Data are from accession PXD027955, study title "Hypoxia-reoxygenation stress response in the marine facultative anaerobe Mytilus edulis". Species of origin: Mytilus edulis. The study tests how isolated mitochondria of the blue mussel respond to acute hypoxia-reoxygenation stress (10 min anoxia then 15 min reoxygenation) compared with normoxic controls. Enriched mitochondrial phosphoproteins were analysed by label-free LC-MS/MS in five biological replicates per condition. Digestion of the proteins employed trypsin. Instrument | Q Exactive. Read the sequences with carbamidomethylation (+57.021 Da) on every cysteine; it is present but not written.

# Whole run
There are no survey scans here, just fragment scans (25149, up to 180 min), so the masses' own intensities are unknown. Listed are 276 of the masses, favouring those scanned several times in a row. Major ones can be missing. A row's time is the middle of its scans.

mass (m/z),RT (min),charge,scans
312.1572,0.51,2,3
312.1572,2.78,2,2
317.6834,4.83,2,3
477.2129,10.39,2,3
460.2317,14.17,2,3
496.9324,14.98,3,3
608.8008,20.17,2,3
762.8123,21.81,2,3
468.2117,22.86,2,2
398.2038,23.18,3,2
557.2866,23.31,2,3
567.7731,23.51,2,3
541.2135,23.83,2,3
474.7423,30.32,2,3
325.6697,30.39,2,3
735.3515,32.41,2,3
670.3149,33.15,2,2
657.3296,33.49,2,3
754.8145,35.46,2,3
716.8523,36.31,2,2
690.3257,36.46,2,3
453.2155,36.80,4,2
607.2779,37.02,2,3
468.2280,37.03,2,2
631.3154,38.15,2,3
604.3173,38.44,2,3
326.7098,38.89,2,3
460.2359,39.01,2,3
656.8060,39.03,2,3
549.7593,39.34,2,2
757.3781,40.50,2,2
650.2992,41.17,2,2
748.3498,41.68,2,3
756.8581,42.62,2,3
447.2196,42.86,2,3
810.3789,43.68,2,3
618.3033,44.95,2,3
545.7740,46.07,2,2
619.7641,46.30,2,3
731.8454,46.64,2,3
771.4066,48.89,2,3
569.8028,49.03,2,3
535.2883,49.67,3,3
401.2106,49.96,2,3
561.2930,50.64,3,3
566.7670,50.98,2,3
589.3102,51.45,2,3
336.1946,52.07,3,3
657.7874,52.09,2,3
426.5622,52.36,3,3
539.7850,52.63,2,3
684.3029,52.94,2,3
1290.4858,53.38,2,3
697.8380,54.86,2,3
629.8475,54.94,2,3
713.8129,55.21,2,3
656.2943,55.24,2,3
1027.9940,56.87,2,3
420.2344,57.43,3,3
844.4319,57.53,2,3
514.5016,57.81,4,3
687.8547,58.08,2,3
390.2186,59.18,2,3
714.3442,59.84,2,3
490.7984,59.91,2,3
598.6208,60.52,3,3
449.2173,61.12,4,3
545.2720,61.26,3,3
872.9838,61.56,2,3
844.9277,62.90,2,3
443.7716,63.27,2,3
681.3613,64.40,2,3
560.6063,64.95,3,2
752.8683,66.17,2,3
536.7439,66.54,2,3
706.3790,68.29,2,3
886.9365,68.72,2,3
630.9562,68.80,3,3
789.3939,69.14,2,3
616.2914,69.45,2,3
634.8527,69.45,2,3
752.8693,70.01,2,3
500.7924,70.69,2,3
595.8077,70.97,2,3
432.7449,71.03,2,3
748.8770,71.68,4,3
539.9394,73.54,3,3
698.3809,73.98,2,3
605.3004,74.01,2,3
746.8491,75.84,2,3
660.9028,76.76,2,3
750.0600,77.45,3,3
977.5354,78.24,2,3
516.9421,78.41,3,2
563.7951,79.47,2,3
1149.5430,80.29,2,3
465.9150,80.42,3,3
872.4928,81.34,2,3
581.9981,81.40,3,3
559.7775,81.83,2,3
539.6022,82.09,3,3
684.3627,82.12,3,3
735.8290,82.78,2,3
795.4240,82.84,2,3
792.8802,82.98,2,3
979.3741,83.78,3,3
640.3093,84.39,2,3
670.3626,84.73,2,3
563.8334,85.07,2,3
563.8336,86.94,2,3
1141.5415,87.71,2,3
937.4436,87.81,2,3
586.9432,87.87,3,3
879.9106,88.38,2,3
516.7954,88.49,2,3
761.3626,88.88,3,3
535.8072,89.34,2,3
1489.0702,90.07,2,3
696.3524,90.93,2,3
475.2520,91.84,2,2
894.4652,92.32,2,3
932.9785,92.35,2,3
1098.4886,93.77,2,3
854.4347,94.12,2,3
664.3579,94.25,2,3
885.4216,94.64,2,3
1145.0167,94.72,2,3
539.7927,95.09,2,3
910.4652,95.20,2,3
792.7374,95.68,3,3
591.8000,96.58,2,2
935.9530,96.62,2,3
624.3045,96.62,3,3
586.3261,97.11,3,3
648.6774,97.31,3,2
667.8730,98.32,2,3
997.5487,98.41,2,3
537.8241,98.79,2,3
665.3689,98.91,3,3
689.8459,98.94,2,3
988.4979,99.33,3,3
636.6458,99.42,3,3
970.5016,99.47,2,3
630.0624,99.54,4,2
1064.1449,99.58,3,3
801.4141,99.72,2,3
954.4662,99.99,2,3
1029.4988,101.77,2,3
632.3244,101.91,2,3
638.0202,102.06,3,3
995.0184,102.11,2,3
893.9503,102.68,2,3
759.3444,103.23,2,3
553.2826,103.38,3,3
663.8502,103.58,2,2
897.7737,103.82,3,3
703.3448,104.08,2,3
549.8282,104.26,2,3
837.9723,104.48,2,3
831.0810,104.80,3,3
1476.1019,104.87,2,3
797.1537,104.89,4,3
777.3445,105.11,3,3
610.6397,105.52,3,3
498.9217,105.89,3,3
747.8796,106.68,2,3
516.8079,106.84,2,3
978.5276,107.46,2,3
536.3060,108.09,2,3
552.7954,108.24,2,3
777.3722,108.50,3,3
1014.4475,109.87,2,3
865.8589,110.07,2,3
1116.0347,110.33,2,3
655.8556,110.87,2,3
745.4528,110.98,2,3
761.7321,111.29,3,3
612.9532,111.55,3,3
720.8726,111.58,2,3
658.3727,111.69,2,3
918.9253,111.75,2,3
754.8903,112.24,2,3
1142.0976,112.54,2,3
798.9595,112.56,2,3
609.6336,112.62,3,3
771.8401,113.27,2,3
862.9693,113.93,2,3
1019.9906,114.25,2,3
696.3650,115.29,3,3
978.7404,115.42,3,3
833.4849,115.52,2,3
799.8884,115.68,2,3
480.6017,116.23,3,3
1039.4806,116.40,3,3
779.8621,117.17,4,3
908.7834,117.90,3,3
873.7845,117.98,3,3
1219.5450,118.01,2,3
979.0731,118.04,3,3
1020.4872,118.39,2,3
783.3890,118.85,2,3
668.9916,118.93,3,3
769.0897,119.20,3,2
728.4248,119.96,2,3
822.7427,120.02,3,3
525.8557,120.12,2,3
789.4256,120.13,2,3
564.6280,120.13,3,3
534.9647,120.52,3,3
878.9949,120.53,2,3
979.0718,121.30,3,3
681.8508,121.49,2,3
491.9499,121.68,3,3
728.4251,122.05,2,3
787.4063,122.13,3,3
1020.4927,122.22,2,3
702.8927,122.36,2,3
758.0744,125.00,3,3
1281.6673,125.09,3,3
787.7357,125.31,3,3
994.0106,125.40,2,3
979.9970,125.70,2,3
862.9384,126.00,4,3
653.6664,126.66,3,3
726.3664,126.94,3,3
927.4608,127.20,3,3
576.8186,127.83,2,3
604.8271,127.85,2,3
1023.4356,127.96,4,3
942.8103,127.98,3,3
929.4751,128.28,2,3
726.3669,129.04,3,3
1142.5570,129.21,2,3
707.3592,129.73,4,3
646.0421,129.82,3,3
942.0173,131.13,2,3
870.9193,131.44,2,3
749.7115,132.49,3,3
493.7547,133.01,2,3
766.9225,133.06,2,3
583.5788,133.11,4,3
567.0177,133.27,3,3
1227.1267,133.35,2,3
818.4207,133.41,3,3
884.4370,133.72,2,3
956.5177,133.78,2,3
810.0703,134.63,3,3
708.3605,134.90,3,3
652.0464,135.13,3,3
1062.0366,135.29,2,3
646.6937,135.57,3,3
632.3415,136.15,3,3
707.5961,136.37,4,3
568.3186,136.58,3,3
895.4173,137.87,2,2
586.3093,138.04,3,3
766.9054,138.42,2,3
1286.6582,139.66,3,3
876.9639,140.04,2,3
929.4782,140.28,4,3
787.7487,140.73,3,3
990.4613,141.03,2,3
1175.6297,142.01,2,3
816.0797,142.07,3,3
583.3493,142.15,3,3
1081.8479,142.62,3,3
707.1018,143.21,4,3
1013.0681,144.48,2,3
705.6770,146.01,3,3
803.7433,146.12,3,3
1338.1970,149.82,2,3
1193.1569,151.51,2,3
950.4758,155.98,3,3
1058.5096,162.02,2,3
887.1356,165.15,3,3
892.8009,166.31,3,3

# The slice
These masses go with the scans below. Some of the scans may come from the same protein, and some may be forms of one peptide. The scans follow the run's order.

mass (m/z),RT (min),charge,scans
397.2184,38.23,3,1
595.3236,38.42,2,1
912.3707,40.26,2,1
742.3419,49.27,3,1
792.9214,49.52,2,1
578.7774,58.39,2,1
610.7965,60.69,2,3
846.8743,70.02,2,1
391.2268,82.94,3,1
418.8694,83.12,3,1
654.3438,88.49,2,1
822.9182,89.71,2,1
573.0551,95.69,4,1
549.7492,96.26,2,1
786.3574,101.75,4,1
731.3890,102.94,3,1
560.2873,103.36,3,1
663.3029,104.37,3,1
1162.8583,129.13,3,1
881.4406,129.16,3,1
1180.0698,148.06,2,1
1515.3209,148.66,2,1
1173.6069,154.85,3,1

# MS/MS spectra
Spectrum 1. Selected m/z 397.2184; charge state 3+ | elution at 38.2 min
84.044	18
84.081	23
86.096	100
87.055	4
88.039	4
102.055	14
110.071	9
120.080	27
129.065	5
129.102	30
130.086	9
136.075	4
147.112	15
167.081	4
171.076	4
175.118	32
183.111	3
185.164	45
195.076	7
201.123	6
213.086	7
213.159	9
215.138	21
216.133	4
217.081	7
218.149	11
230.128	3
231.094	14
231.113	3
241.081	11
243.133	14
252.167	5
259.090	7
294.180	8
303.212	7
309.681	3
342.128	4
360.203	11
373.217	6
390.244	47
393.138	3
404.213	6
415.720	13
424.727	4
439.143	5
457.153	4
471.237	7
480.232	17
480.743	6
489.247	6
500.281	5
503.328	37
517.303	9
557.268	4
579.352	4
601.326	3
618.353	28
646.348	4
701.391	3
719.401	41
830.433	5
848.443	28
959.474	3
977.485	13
Sequence: VLEETDISKR
Match confidence: 99%
Source protein: a variant or close relative of Lon protease homolog, mitochondrial (MEDL_3219, A0A8S3PXH2)
What each peak is: 84.044 imm. E-H2O | 84.081 imm. K-NH3 | 86.096 imm. L/I | 88.039 imm. D | 102.055 imm. E | 175.118 y1+ | 183.111 int(IS-H2O) | 185.164 a2+ | 201.123 int(IS) | 213.159 b2+ | 215.138 int(LE-CO) | 216.133 int(SK) | 217.081 int(TD) | 241.081 int(EE-H2O) | 243.133 int(LE) | 252.167 y4++ | 259.090 int(EE) | 303.212 y2+ | 309.681 y5++ | 360.203 y6++ | 373.217 y3-NH3+ | 390.244 y3+ | 415.720 y7-H2O++ | 424.727 y7++ | 489.247 y8++ | 503.328 y4+ | 601.326 y5-NH3+ | 618.353 y5+ | 701.391 y6-H2O+ | 719.401 y6+ | 830.433 y7-H2O+ | 848.443 y7+ | 959.474 y8-H2O+ | 977.485 y8+

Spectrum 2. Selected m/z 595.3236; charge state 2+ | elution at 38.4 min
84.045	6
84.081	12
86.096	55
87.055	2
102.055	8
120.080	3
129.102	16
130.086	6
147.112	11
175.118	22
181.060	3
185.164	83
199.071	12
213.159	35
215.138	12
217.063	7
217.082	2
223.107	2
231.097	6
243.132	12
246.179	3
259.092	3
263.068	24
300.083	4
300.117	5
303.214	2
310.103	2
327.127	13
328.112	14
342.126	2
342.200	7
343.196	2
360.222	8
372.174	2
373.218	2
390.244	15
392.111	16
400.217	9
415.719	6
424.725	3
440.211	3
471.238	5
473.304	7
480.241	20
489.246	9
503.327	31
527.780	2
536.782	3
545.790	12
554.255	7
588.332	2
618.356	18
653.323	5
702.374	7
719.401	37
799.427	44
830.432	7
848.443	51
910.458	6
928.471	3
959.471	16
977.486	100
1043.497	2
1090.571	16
The same neutral mass as scan 1, in a different charge state and at about the same time. The peaks in common include that scan's y3+, y4+, y5+, y6+, y7+, y7++, y8+ and y8++.
Sequence: VLEETDISKR
Match confidence: 99%
Source protein: a variant or close relative of Lon protease homolog, mitochondrial (MEDL_3219, A0A8S3PXH2)
What each peak is: 84.045 imm. E-H2O | 84.081 imm. K-NH3 | 86.096 imm. L/I | 102.055 imm. E | 175.118 y1+ | 185.164 a2+ | 199.071 int(TD-H2O) | 213.159 b2+ | 215.138 int(LE-CO) | 217.082 int(TD) | 231.097 int(ET) | 243.132 int(LE) | 259.092 int(EE) | 303.214 y2+ | 342.200 b3+ | 372.174 int(LEE) | 373.218 y3-NH3+ | 390.244 y3+ | 415.719 y7-H2O++ | 424.725 y7++ | 471.238 b4+ | 480.241 y8-H2O++ | 489.246 y8++ | 503.327 y4+ | 536.782 y9-H2O++ | 545.790 y9++ | 618.356 y5+ | 702.374 y6-NH3+ | 719.401 y6+ | 830.432 y7-H2O+ | 848.443 y7+ | 959.471 y8-H2O+ | 977.486 y8+ | 1090.571 y9+
Another precursor seems to contribute: M(ox)DEPNDINVK [z=2] - 147.112 y1+ | 246.179 y2+ | 263.068 b2+ | 360.222 y3+ | 392.111 b3+ | 473.304 y4+ | 588.332 y5+ | 799.427 y7+ | 928.471 y8+ | 1043.497 y9+

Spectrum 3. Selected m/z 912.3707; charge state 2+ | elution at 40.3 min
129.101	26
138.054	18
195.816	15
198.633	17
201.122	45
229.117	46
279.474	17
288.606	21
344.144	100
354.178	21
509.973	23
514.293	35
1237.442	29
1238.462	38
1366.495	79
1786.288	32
Sequence: VEDLEEDDEDEDKDK with an M+1 precursor
Match confidence: 60%
Source protein: HSP90A (MEDL_57432, A0A8S3UNI6), if the peptide is right
What each peak is: 129.101 y1-H2O+ | 201.122 a2+ | 229.117 b2+ | 344.144 b3+ | 1366.495 y11+

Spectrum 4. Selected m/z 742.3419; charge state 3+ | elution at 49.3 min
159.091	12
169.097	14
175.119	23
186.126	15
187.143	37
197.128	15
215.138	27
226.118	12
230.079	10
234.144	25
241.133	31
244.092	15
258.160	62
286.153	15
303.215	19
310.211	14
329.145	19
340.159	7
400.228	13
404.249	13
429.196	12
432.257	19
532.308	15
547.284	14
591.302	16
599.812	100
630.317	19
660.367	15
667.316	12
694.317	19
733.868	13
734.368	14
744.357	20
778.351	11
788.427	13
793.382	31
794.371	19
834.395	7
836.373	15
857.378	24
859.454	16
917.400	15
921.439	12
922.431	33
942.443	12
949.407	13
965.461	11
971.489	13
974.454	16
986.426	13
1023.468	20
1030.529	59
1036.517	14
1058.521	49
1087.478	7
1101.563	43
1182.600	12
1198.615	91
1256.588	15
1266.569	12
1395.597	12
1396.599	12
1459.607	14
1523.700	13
Sequence: ITLYM(ox)KEDQTEYM(ox)DEKR
Match confidence: 99%
Source protein: HSP90A (MEDL_57432, A0A8S3UNI6)
What each peak is: 175.119 y1+ | 187.143 a2+ | 197.128 b2-H2O+ | 215.138 b2+ | 303.215 y2+ | 310.211 b3-H2O+ | 429.196 y6++ | 432.257 y3+ | 547.284 y4+ | 630.317 y5-CH4SO+ | 694.317 y5+ | 793.382 y6-CH4SO+ | 857.378 y6+ | 917.400 y14-CH4SO++ | 922.431 y7-CH4SO+ | 949.407 y14++ | 986.426 y7+ | 1087.478 y8+ | 1266.569 y10-CH4SO+ | 1395.597 y11-CH4SO+ | 1396.599 y11-CH4SO+ 13C | 1459.607 y11+ | 1523.700 y12-CH4SO+

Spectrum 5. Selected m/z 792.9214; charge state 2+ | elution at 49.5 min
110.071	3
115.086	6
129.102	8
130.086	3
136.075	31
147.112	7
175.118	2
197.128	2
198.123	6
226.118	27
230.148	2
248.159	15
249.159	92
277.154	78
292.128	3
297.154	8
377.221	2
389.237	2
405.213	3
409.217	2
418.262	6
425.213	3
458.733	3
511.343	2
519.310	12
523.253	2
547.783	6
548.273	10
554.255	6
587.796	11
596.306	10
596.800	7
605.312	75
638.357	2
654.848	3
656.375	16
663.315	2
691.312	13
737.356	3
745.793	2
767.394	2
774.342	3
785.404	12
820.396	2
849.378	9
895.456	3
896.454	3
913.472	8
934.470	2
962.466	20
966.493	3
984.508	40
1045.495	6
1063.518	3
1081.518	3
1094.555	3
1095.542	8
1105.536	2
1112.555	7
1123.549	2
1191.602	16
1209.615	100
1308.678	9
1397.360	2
Sequence: YLVPQAQEHTGITK
Match confidence: 99%
Source protein: Lon protease homolog, mitochondrial (MEDL_3219, A0A8S3PXH2)
What each peak is: 110.071 imm. H | 129.102 y1-H2O+ | 130.086 y1-NH3+ | 136.075 imm. Y | 147.112 y1+ | 197.128 int(VP) | 198.123 int(PQ-CO) | 226.118 int(PQ) | 230.148 y2-H2O+ | 248.159 y2+ | 249.159 a2+ | 277.154 b2+ | 297.154 int(PQA) | 409.217 int(HTGI) | 418.262 y4+ | 425.213 int(PQAQ) | 519.310 y5+ | 547.783 y10-H2O++ | 548.273 y10-NH3++ | 554.255 int(PQAQE) | 596.306 y11-H2O++ | 596.800 y11-NH3++ | 605.312 y11++ | 638.357 y6-H2O+ | 654.848 y12++ | 656.375 y6+ | 691.312 int(PQAQEH) | 767.394 y7-H2O+ | 785.404 y7+ | 895.456 y8-H2O+ | 896.454 y8-NH3+ | 913.472 y8+ | 966.493 y9-H2O+ | 984.508 y9+ | 1094.555 y10-H2O+ | 1095.542 y10-NH3+ | 1112.555 y10+ | 1191.602 y11-H2O+ | 1209.615 y11+ | 1308.678 y12+

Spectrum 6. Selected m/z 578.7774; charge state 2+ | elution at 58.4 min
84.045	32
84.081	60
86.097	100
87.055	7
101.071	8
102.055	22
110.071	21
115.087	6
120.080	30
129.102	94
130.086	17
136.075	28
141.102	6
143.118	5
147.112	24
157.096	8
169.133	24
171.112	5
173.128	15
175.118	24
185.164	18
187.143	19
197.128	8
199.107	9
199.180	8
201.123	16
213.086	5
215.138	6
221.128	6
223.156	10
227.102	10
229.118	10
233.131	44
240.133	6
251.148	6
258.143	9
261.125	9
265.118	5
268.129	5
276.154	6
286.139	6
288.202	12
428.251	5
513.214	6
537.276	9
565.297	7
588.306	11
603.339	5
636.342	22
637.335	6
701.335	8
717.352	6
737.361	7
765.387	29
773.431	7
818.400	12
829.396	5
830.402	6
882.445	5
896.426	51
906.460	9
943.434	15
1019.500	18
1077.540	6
Sequence: M(ox)IMEVQAYR
Match confidence: 99%
Source protein: Lon protease homolog, mitochondrial (MEDL_3219, A0A8S3PXH2)
What each peak is: 84.045 imm. E-H2O | 86.097 imm. L/I | 101.071 imm. Q | 102.055 imm. E | 136.075 imm. Y | 175.118 y1+ | 197.128 b2-CH4SO+ | 233.131 a2+ | 261.125 b2+ | 537.276 y4+ | 636.342 y5+ | 765.387 y6+ | 896.426 y7+

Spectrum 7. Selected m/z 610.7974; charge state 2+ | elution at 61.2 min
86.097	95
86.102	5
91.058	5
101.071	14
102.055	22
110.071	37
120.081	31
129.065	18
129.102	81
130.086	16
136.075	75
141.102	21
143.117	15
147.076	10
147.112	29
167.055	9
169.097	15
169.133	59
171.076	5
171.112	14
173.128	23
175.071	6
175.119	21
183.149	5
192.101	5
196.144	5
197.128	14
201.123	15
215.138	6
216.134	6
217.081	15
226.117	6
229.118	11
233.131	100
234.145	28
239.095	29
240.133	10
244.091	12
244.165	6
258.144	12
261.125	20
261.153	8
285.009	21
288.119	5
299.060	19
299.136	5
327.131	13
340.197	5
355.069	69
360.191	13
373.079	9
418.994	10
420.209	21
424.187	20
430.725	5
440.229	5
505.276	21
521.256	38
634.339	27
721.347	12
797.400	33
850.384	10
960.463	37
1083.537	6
Sequence: M(ox)IYYITGESK
Match confidence: 99%
Source protein: HSP90A (MEDL_57432, A0A8S3UNI6)
What each peak is: 86.097 imm. L/I | 102.055 imm. E | 129.102 y1-H2O+ | 130.086 y1-NH3+ | 136.075 imm. Y | 147.112 y1+ | 197.128 b2-CH4SO+ | 215.138 int(IT) | 216.134 y2-H2O+ | 217.081 int(ES) | 233.131 a2+ | 234.145 y2+ | 261.125 b2+ | 288.119 int(TGE) | 299.136 int(YY-CO) | 327.131 int(YY) | 360.191 b3-CH4SO+ | 420.209 y4+ | 424.187 b3+ | 521.256 y5+ | 634.339 y6+ | 797.400 y7+ | 960.463 y8+

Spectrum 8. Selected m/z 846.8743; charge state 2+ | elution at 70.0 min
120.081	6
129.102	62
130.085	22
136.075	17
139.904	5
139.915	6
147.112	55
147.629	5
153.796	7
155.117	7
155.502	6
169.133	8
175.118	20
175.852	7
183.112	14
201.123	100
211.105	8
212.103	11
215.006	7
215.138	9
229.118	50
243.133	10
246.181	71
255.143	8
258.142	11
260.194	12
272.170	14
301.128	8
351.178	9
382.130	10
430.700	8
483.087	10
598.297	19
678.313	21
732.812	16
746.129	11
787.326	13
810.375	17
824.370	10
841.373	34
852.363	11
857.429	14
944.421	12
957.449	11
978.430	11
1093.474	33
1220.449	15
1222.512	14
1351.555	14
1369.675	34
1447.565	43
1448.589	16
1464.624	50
Sequence: EVLEEDHYGMEDVK
Match confidence: 99%
Source protein: Lon protease homolog, mitochondrial (MEDL_3219, A0A8S3PXH2)
What each peak is: 129.102 y1-H2O+ | 130.085 y1-NH3+ | 136.075 imm. Y | 147.112 y1+ | 201.123 a2+ | 211.105 b2-H2O+ | 215.138 int(LE-CO) | 229.118 b2+ | 243.133 int(LE) | 246.181 y2+ | 301.128 int(HY) | 678.313 y6+ | 732.812 y12++ | 841.373 y7+ | 852.363 b7+ | 978.430 y8+ | 1093.474 y9+ | 1222.512 y10+ | 1351.555 y11+ | 1447.565 b12+ | 1464.624 y12+

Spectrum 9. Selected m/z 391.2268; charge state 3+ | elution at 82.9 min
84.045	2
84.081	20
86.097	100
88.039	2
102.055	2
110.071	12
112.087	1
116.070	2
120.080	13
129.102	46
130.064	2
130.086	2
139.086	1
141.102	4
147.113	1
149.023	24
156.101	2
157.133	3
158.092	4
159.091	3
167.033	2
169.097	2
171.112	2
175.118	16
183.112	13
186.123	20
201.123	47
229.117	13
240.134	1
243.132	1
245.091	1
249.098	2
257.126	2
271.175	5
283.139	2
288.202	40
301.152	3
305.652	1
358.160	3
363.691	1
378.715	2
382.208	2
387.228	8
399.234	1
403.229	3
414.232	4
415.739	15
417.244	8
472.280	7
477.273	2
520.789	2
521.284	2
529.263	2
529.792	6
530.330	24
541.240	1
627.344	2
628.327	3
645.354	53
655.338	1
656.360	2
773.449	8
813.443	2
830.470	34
Sequence: LDLGKDLEIR
Match confidence: 99%
Source protein: HSP90A (MEDL_57432, A0A8S3UNI6)
What each peak is: 84.045 imm. E-H2O | 84.081 imm. K-NH3 | 86.097 imm. L/I | 88.039 imm. D | 102.055 imm. E | 112.087 imm. R-NH3 | 158.092 y1-NH3+ | 171.112 int(LG) | 175.118 y1+ | 186.123 int(GK) | 201.123 a2+ | 229.117 b2+ | 243.132 int(LE) | 271.175 y2-NH3+ | 288.202 y2+ | 301.152 int(GKD) | 358.160 int(DLE) | 378.715 y6-NH3++ | 387.228 y6++ | 399.234 y3-H2O+ | 414.232 int(DLGK) | 415.739 y7++ | 417.244 y3+ | 472.280 y8++ | 520.789 y9-H2O++ | 521.284 y9-NH3++ | 529.792 y9++ | 530.330 y4+ | 627.344 y5-H2O+ | 628.327 y5-NH3+ | 645.354 y5+ | 773.449 y6+ | 813.443 y7-NH3+ | 830.470 y7+

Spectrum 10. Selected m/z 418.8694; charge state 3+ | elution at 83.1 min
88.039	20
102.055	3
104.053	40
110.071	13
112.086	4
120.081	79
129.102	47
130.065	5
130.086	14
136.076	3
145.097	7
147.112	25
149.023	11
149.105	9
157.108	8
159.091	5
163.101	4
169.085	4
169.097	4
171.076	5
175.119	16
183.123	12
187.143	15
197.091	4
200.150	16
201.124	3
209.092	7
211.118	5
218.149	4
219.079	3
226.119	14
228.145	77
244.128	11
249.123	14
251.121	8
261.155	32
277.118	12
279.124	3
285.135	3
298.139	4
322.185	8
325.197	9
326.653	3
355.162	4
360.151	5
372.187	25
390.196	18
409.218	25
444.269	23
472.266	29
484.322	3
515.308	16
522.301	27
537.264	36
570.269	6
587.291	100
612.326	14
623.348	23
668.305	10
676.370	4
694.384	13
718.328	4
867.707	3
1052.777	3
Sequence: RAPFDMFENK
Match confidence: 99%
Source protein: HSP90A (MEDL_57432, A0A8S3UNI6)
What each peak is: 88.039 imm. D | 102.055 imm. E | 104.053 imm. M | 112.086 imm. R-NH3 | 120.081 imm. F | 129.102 y1-H2O+ | 130.086 y1-NH3+ | 147.112 y1+ | 163.101 b3++ | 169.097 int(AP) | 200.150 a2+ | 211.118 b2-NH3+ | 228.145 b2+ | 244.128 y2-NH3+ | 249.123 int(FE-CO) | 261.155 y2+ | 277.118 int(FE) | 325.197 b3+ | 360.151 int(PFD) | 372.187 y3-H2O+ | 390.196 y3+ | 444.269 a4+ | 472.266 b4+ | 537.264 y4+ | 570.269 b5-NH3+ | 587.291 b5+ | 668.305 y5+ | 718.328 b6+

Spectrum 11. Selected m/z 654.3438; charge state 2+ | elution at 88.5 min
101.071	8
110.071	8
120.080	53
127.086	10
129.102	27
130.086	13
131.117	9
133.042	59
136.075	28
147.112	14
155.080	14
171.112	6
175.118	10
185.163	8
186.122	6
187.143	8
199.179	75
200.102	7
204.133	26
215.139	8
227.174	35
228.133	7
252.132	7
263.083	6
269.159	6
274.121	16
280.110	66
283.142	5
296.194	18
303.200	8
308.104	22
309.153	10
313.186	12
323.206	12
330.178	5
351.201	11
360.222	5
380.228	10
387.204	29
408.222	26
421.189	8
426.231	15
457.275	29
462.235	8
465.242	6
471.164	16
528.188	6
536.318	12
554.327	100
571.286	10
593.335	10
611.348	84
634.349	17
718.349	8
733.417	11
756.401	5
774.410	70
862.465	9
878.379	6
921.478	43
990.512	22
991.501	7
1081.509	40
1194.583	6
Sequence: ILCFYGPPGVGK
Match confidence: 99%
Source protein: Lon protease homolog, mitochondrial (MEDL_3219, A0A8S3PXH2)
What each peak is: 120.080 imm. F | 127.086 int(GP-CO) | 129.102 y1-H2O+ | 130.086 y1-NH3+ | 133.042 imm. C(cam) | 136.075 imm. Y | 147.112 y1+ | 155.080 int(GP) | 186.122 y2-H2O+ | 199.179 a2+ | 204.133 y2+ | 227.174 b2+ | 252.132 int(GPP) | 274.121 int(LC) | 280.110 int(CF-CO) | 303.200 y3+ | 308.104 int(CF) | 309.153 int(GPPG) | 351.201 int(PPGV) | 360.222 y4+ | 387.204 b3+ | 408.222 int(PPGVG) | 421.189 int(LCF) | 457.275 y5+ | 471.164 int(CFY) | 528.188 int(CFYG) | 554.327 y6+ | 611.348 y7+ | 774.410 y8+ | 921.478 y9+ | 1081.509 y10+ | 1194.583 y11+

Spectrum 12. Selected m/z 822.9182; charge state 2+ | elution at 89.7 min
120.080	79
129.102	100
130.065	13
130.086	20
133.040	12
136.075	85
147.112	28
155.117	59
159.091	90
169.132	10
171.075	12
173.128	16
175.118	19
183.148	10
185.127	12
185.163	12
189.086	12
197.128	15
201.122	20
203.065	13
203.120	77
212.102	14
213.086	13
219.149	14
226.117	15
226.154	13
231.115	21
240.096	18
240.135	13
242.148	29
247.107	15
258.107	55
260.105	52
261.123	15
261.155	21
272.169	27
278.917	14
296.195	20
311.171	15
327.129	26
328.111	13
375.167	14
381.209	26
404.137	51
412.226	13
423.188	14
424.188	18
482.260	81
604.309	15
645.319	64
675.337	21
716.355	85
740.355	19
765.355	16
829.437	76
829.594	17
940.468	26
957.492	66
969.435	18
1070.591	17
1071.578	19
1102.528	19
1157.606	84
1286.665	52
Sequence: VMQESIQLAYTYAK
Match confidence: 99%
Source protein: Lon protease homolog, mitochondrial (MEDL_3219, A0A8S3PXH2)
What each peak is: 129.102 y1-H2O+ | 130.086 y1-NH3+ | 136.075 imm. Y | 147.112 y1+ | 185.127 int(LA) | 201.122 y2-NH3+ | 203.120 a2+ | 231.115 b2+ | 240.096 int(QE-H2O) | 242.148 int(IQ) | 258.107 int(QE) | 260.105 int(MQ) | 381.209 y3+ | 482.260 y4+ | 645.319 y5+ | 716.355 y6+ | 829.437 y7+ | 940.468 y8-NH3+ | 957.492 y8+ | 1070.591 y9+ | 1157.606 y10+ | 1286.665 y11+

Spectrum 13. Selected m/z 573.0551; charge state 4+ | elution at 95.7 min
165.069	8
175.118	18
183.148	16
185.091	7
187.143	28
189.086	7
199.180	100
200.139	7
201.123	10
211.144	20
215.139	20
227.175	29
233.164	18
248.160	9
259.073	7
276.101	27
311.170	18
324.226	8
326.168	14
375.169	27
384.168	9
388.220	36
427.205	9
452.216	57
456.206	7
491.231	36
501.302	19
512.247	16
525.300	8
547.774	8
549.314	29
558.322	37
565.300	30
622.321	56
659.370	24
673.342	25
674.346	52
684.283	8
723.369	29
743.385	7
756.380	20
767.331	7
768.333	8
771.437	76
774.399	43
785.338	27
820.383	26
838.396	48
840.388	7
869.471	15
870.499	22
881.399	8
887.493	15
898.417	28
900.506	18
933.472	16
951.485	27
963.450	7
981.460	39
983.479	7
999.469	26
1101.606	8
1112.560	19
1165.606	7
Sequence: IIPDKDNNTLTIIDTGIGM(ox)TK
Match confidence: 99%
Source protein: HSP90A (MEDL_57432, A0A8S3UNI6)
What each peak is: 199.180 a2+ | 227.175 b2+ | 248.160 y2+ | 324.226 b3+ | 326.168 int(IPD) | 375.169 int(GIGM(ox)) | 388.220 y4-CH4SO+ | 452.216 y4+ | 456.206 int(PDKD) | 501.302 y5-CH4SO+ | 558.322 y6-CH4SO+ | 565.300 y5+ | 622.321 y6+ | 659.370 y7-CH4SO+ | 723.369 y7+ | 774.399 y8-CH4SO+ | 820.383 y8-H2O+ | 838.396 y8+ | 933.472 y9-H2O+ | 951.485 y9+ | 1101.606 y11-CH4SO+ | 1165.606 y11+

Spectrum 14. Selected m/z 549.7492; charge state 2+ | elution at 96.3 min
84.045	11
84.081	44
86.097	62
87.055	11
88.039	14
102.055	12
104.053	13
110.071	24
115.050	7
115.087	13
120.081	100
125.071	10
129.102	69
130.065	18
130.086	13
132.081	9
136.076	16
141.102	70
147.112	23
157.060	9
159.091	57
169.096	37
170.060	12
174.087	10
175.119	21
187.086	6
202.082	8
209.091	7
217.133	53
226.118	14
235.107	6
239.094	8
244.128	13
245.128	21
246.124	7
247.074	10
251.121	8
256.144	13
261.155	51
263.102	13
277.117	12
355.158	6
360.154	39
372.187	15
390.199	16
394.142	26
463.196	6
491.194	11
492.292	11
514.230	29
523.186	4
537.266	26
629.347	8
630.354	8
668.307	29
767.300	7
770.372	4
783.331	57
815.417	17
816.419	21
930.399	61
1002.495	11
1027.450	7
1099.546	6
Against scan 10, this peptide measures about 156.10 Da lighter. The peaks in common include that scan's y1+, y2+, y3+, y4+ and y5+. Moved by the same mass: that scan's b3+ to 169.096 (b2+ here).
Sequence: APFDMFENK
Match confidence: 99%
Source protein: HSP90A (MEDL_57432, A0A8S3UNI6)
What each peak is: 84.045 imm. E-H2O | 84.081 imm. K-NH3 | 87.055 imm. N | 88.039 imm. D | 102.055 imm. E | 104.053 imm. M | 120.081 imm. F | 129.102 y1-H2O+ | 130.086 y1-NH3+ | 141.102 a2+ | 147.112 y1+ | 169.096 b2+ | 217.133 int(PF-CO) | 235.107 int(FD-CO) | 244.128 y2-NH3+ | 245.128 int(PF) | 247.074 int(DM) | 261.155 y2+ | 263.102 int(FD) | 277.117 int(FE) | 360.154 int(PFD) | 372.187 y3-H2O+ | 390.199 y3+ | 394.142 int(FDM) | 491.194 int(PFDM) | 514.230 y8++ | 523.186 int(DMFE) | 537.266 y4+ | 668.307 y5+ | 767.300 int(PFDMFE) | 783.331 y6+ | 930.399 y7+ | 1027.450 y8+

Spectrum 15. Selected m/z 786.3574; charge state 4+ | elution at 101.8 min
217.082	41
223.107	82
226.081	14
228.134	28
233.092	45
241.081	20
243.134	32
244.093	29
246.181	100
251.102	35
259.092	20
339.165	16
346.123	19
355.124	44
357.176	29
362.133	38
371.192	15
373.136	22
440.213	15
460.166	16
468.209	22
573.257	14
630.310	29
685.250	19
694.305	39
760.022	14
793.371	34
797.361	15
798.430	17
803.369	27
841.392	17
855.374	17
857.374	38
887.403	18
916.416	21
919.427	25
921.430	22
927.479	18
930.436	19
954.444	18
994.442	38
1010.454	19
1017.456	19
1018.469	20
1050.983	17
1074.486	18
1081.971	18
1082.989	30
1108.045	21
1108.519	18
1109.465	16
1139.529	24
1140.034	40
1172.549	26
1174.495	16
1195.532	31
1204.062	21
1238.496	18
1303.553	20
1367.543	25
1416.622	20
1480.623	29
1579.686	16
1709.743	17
Sequence: YSEENLEIEQAKEVLEEDHYGM(ox)EDVK
Match confidence: 99%
Source protein: Lon protease homolog, mitochondrial (MEDL_3219, A0A8S3PXH2)
What each peak is: 217.082 int(SE) | 223.107 a2+ | 226.081 int(EN-H2O) | 228.134 int(NL) | 233.092 b2-H2O+ | 241.081 int(EE-H2O) | 243.134 int(LE) | 244.093 int(EN) | 246.181 y2+ | 251.102 b2+ | 259.092 int(EE) | 339.165 int(ENL-H2O) | 346.123 int(SEE) | 355.124 int(EEN-H2O) | 357.176 int(ENL) | 362.133 b3-H2O+ | 371.192 int(IEQ) | 373.136 int(EEN) | 460.166 int(SEEN) | 630.310 y6-CH4SO+ | 694.305 y6+ | 760.022 y19+++ | 793.371 y7-CH4SO+ | 857.374 y7+ | 930.436 y8-CH4SO+ | 954.444 y16++ | 1018.469 y17++ | 1050.983 y18-CH4SO++ | 1074.486 y18-NH3++ | 1082.989 y18++ | 1109.465 y9+ | 1139.529 y19++ | 1140.034 y19++ 13C | 1174.495 y10-CH4SO+ | 1195.532 y20-NH3++ | 1204.062 y20++ | 1238.496 y10+ | 1367.543 y11+ | 1416.622 y12-CH4SO+ | 1480.623 y12+ | 1579.686 y13+

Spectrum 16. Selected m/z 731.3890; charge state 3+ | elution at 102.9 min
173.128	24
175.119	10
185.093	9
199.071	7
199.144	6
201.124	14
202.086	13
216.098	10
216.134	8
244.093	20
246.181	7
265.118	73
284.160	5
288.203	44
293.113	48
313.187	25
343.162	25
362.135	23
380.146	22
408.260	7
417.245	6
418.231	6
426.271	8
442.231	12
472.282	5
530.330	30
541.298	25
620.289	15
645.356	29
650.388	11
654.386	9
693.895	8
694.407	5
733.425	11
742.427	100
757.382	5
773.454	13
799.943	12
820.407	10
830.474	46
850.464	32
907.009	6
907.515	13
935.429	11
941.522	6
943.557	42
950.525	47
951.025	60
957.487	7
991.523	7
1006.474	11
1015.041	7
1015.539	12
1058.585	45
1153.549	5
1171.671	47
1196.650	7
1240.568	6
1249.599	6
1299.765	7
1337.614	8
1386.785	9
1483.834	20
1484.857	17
Relative to scan 9, this peptide measures about 1020.49 Da heavier. Recurring here: that scan's y1+, y2+, y3+, y4+, y5+, y6+, y7+ and y8++. Moved by the same mass: scan 9's b2+ to 1249.599 (b11+ here).
Sequence: YESLTDPSKLDLGKDLEIR
Match confidence: 99%
Source protein: HSP90A (MEDL_57432, A0A8S3UNI6)
What each peak is: 173.128 int(SL-CO) | 175.119 y1+ | 185.093 int(PS) | 201.124 int(SL) | 216.134 int(SK) | 265.118 a2+ | 288.203 y2+ | 293.113 b2+ | 313.187 int(PSK) | 362.135 b3-H2O+ | 380.146 b3+ | 417.245 y3+ | 426.271 int(PSKL) | 472.282 y8++ | 530.330 y4+ | 541.298 int(PSKLD) | 645.356 y5+ | 650.388 y11++ | 654.386 int(PSKLDL) | 693.895 y12++ | 733.425 y13-H2O++ | 742.427 y13++ | 773.454 y6+ | 799.943 y14++ | 830.474 y7+ | 850.464 y15++ | 907.009 y16++ | 907.515 y16++ 13C | 941.522 y17-H2O++ | 943.557 y8+ | 950.525 y17++ | 951.025 y17++ 13C | 1015.041 y18++ | 1015.539 y18++ 13C | 1058.585 y9+ | 1171.671 y10+ | 1249.599 b11+ | 1299.765 y11+ | 1386.785 y12+ | 1483.834 y13+

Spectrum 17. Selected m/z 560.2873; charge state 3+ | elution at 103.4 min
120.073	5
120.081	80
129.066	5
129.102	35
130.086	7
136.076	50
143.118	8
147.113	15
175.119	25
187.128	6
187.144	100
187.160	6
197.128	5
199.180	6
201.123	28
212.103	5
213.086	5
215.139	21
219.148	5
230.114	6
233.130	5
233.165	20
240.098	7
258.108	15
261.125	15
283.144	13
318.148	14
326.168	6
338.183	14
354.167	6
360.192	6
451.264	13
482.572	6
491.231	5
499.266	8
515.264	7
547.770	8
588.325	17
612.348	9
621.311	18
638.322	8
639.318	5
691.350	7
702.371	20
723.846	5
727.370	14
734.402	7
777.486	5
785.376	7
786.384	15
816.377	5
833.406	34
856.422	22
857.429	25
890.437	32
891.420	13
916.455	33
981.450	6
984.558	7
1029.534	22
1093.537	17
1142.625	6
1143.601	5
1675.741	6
Sequence: TIQEILM(ox)MNHLYR with an M+1 precursor
Match confidence: 98%
Source protein: Lon protease homolog, mitochondrial (MEDL_3219, A0A8S3PXH2)
What each peak is: 136.076 imm. Y | 175.119 y1+ | 187.144 a2+ | 197.128 b2-H2O+ | 215.139 b2+ | 326.168 b3-NH3+ | 338.183 y2+ | 451.264 y3+ | 588.325 y4+ | 702.371 y5+ | 723.846 y11-NH3++ | 816.377 y6-NH3+ | 833.406 y6+ | 1029.534 y8-CH4SO+ | 1093.537 y8+

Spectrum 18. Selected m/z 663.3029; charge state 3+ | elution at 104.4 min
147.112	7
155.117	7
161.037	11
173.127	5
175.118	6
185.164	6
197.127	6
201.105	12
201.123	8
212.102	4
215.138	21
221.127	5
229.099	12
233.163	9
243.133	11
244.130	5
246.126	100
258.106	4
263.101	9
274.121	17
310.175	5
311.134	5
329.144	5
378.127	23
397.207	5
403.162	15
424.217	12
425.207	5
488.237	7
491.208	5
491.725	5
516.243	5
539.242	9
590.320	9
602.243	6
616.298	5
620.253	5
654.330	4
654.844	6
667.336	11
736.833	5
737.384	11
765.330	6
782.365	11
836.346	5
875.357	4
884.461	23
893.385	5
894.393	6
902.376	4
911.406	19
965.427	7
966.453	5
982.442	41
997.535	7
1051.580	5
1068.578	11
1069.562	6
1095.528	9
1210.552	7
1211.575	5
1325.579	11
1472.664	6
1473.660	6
Sequence: CIELFDDIAEDKDNYK
Match confidence: 99%
Source protein: HSP90A (MEDL_57432, A0A8S3UNI6)
What each peak is: 147.112 y1+ | 215.138 int(IE-CO) | 243.133 int(IE) | 244.130 int(DK) | 246.126 a2+ | 263.101 int(FD) | 274.121 b2+ | 310.175 y2+ | 378.127 int(FDD) | 403.162 b3+ | 424.217 y3+ | 491.208 int(LFDD) | 491.725 y8++ | 516.243 b4+ | 539.242 y4+ | 667.336 y5+ | 736.833 y12++ | 765.330 y6-NH3+ | 782.365 y6+ | 875.357 b7-H2O+ | 911.406 y7+ | 982.442 y8+ | 1095.528 y9+ | 1210.552 y10+ | 1325.579 y11+
Another precursor seems to contribute: QEAIFFVAGTSR [z=2] - 175.118 y1+ | 258.106 b2+ | 329.144 b3+ | 590.320 y6+ | 884.461 y8+ | 997.535 y9+ | 1068.578 y10+

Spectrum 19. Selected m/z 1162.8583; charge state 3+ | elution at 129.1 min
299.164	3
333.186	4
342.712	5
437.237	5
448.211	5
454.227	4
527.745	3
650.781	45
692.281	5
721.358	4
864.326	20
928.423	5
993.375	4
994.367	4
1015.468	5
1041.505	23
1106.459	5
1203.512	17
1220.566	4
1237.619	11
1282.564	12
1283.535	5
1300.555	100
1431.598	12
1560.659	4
Sequence: LGLGIDEEDVPVEQTTTEEMPPLEGDEDDASR
Match confidence: 90%
Source protein: HSP90A (MEDL_57432, A0A8S3UNI6)
What each peak is: 333.186 y3+ | 437.237 int(PPLE) | 448.211 y4+ | 454.227 int(PVEQ) | 650.781 y12++ | 692.281 y6+ | 864.326 y8+ | 993.375 y9+ | 1041.505 b10+ | 1106.459 y10+ | 1203.512 y11+ | 1237.619 b12+ | 1282.564 y12-H2O+ | 1283.535 y12-NH3+ | 1300.555 y12+ | 1431.598 y13+ | 1560.659 y14+

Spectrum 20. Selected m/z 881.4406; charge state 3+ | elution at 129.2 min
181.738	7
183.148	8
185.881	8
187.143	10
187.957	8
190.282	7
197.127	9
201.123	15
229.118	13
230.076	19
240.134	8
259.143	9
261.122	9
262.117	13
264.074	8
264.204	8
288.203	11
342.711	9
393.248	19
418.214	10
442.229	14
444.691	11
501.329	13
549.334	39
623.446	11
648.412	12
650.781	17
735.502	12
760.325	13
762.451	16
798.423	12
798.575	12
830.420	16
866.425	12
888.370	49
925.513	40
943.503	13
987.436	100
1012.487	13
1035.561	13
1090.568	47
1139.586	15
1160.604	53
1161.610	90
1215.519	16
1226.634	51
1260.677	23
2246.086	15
Sequence: KDESNNAEVVESLSDVYNVGVFVK with an M+1 precursor
Match confidence: 90%
Source protein: Lon protease homolog, mitochondrial (MEDL_3219, A0A8S3PXH2)
What each peak is: 197.127 y3++ | 393.248 y3+ | 444.691 b8++ | 549.334 y5+ | 648.412 y6+ | 762.451 y7+ | 888.370 b8+ | 925.513 y8+ | 987.436 b9+ | 1226.634 y11+

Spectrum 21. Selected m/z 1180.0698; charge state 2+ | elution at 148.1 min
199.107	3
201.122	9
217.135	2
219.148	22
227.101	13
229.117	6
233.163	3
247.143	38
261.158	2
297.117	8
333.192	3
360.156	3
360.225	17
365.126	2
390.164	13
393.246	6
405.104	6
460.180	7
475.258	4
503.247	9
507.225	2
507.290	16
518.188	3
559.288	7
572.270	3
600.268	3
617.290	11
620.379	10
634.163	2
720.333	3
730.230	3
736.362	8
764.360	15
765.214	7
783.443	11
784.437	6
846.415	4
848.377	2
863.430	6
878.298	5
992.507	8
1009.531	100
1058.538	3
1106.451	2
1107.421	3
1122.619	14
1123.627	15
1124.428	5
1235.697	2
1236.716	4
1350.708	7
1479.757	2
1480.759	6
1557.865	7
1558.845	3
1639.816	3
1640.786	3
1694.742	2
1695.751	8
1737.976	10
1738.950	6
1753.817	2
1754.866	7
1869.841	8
Sequence: VFIMDNCEDLIPEYLNFVK
Match confidence: 99%
Source protein: HSP90A (MEDL_57432, A0A8S3UNI6)
What each peak is: 199.107 int(PE-CO) | 201.122 int(DL-CO) | 219.148 a2+ | 227.101 int(PE) | 229.117 int(DL) | 233.163 int(FI-CO) | 247.143 b2+ | 261.158 int(FI) | 360.156 int(IMD) | 360.225 b3+ | 390.164 int(PEY) | 393.246 y3+ | 405.104 int(CED) | 503.247 int(IPEY) | 507.225 int(FIMD) | 507.290 y4+ | 518.188 int(CEDL) | 617.290 int(PEYLN) | 620.379 y5+ | 720.333 b6+ | 764.360 int(PEYLNF) | 783.443 y6+ | 992.507 y8-NH3+ | 1009.531 y8+ | 1107.421 b9-NH3+ | 1122.619 y9+ | 1123.627 y9+ 13C | 1124.428 b9+ | 1235.697 y10+ | 1350.708 y11+ | 1479.757 y12+ | 1639.816 y13+ | 1753.817 y14+

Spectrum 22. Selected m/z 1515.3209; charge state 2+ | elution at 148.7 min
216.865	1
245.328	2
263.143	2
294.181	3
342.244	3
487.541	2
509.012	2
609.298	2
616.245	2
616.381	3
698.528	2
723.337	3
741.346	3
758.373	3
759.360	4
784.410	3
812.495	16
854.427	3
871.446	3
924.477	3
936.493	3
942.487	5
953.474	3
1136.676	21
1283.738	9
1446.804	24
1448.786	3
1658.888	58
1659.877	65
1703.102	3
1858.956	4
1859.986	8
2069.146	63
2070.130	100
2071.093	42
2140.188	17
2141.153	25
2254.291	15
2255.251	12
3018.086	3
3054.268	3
Sequence: TTSATNSLLAPITVPDYFPNLPVLTINR with an M+1 precursor
Match confidence: 90%
Source protein: Lon protease homolog, mitochondrial (MEDL_3219, A0A8S3PXH2)
What each peak is: 616.381 y5+ | 758.373 b8-H2O+ | 759.360 b8-NH3+ | 812.495 y7+ | 871.446 b9-H2O+ | 942.487 b10-H2O+ | 1136.676 y10+ | 1283.738 y11+ | 1446.804 y12+ | 1658.888 y14+ | 1659.877 y14+ 13C | 2069.146 y18+ | 2140.188 y19+

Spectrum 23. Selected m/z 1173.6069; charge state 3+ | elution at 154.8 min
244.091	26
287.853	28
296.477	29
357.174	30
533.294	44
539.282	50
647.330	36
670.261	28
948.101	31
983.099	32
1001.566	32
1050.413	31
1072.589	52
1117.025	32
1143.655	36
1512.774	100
Sequence: DQLLSILDKGSVAGDPVFMCDLAAQLLNSVEAK with an M+1 precursor
Match confidence: 90%
Source protein: Lon protease homolog, mitochondrial (MEDL_3219, A0A8S3PXH2)
What each peak is: 244.091 b2+ | 357.174 b3+ | 533.294 y5+ | 539.282 b5-H2O+ | 647.330 y6+ | 1001.566 y9+ | 1072.589 y10+ | 1512.774 b15+

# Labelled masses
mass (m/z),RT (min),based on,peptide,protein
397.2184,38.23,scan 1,VLEETDISKR,"a variant or close relative of Lon protease homolog, mitochondrial (A0A8S3PXH2)"
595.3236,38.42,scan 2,VLEETDISKR,"a variant or close relative of Lon protease homolog, mitochondrial (A0A8S3PXH2)"
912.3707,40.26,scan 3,VEDLEEDDEDEDKDK with an M+1 precursor (uncertain),"HSP90A (A0A8S3UNI6), if the peptide is right"
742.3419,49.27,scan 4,ITLYM(ox)KEDQTEYM(ox)DEKR,HSP90A (A0A8S3UNI6)
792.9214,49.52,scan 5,YLVPQAQEHTGITK,"Lon protease homolog, mitochondrial (A0A8S3PXH2)"
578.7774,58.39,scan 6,M(ox)IMEVQAYR,"Lon protease homolog, mitochondrial (A0A8S3PXH2)"
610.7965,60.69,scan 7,M(ox)IYYITGESK,HSP90A (A0A8S3UNI6)
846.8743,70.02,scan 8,EVLEEDHYGMEDVK,"Lon protease homolog, mitochondrial (A0A8S3PXH2)"
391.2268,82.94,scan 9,LDLGKDLEIR,HSP90A (A0A8S3UNI6)
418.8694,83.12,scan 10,RAPFDMFENK,HSP90A (A0A8S3UNI6)
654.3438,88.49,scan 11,ILCFYGPPGVGK,"Lon protease homolog, mitochondrial (A0A8S3PXH2)"
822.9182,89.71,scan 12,VMQESIQLAYTYAK,"Lon protease homolog, mitochondrial (A0A8S3PXH2)"
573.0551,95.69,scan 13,IIPDKDNNTLTIIDTGIGM(ox)TK,HSP90A (A0A8S3UNI6)
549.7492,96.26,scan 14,APFDMFENK,HSP90A (A0A8S3UNI6)
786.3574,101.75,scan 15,YSEENLEIEQAKEVLEEDHYGM(ox)EDVK,"Lon protease homolog, mitochondrial (A0A8S3PXH2)"
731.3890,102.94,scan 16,YESLTDPSKLDLGKDLEIR,HSP90A (A0A8S3UNI6)
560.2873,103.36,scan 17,TIQEILM(ox)MNHLYR with an M+1 precursor,"Lon protease homolog, mitochondrial (A0A8S3PXH2)"
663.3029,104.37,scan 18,CIELFDDIAEDKDNYK,HSP90A (A0A8S3UNI6)
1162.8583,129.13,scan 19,LGLGIDEEDVPVEQTTTEEMPPLEGDEDDASR,HSP90A (A0A8S3UNI6)
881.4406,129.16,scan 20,KDESNNAEVVESLSDVYNVGVFVK with an M+1 precursor,"Lon protease homolog, mitochondrial (A0A8S3PXH2)"
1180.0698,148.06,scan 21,VFIMDNCEDLIPEYLNFVK,HSP90A (A0A8S3UNI6)
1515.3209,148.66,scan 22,TTSATNSLLAPITVPDYFPNLPVLTINR with an M+1 precursor,"Lon protease homolog, mitochondrial (A0A8S3PXH2)"
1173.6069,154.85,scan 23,DQLLSILDKGSVAGDPVFMCDLAAQLLNSVEAK with an M+1 precursor,"Lon protease homolog, mitochondrial (A0A8S3PXH2)"

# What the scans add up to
- Scans 1, 2, 5, 6, 8, 11, 12, 15, 17, 20, 22 and 23: 11 peptides of Lon protease homolog, mitochondrial (MEDL_3219, A0A8S3PXH2) or of its close relatives.
- Scans 4, 7, 9, 10, 13, 14, 16, 18, 19 and 21: 10 peptides of HSP90A (MEDL_57432, A0A8S3UNI6). These scans cover residues 314-353, 440-456, 595-604, 617-635, 669-684, 739-748 and 943-974 of its 979 residues. Scan 3 may belong here too.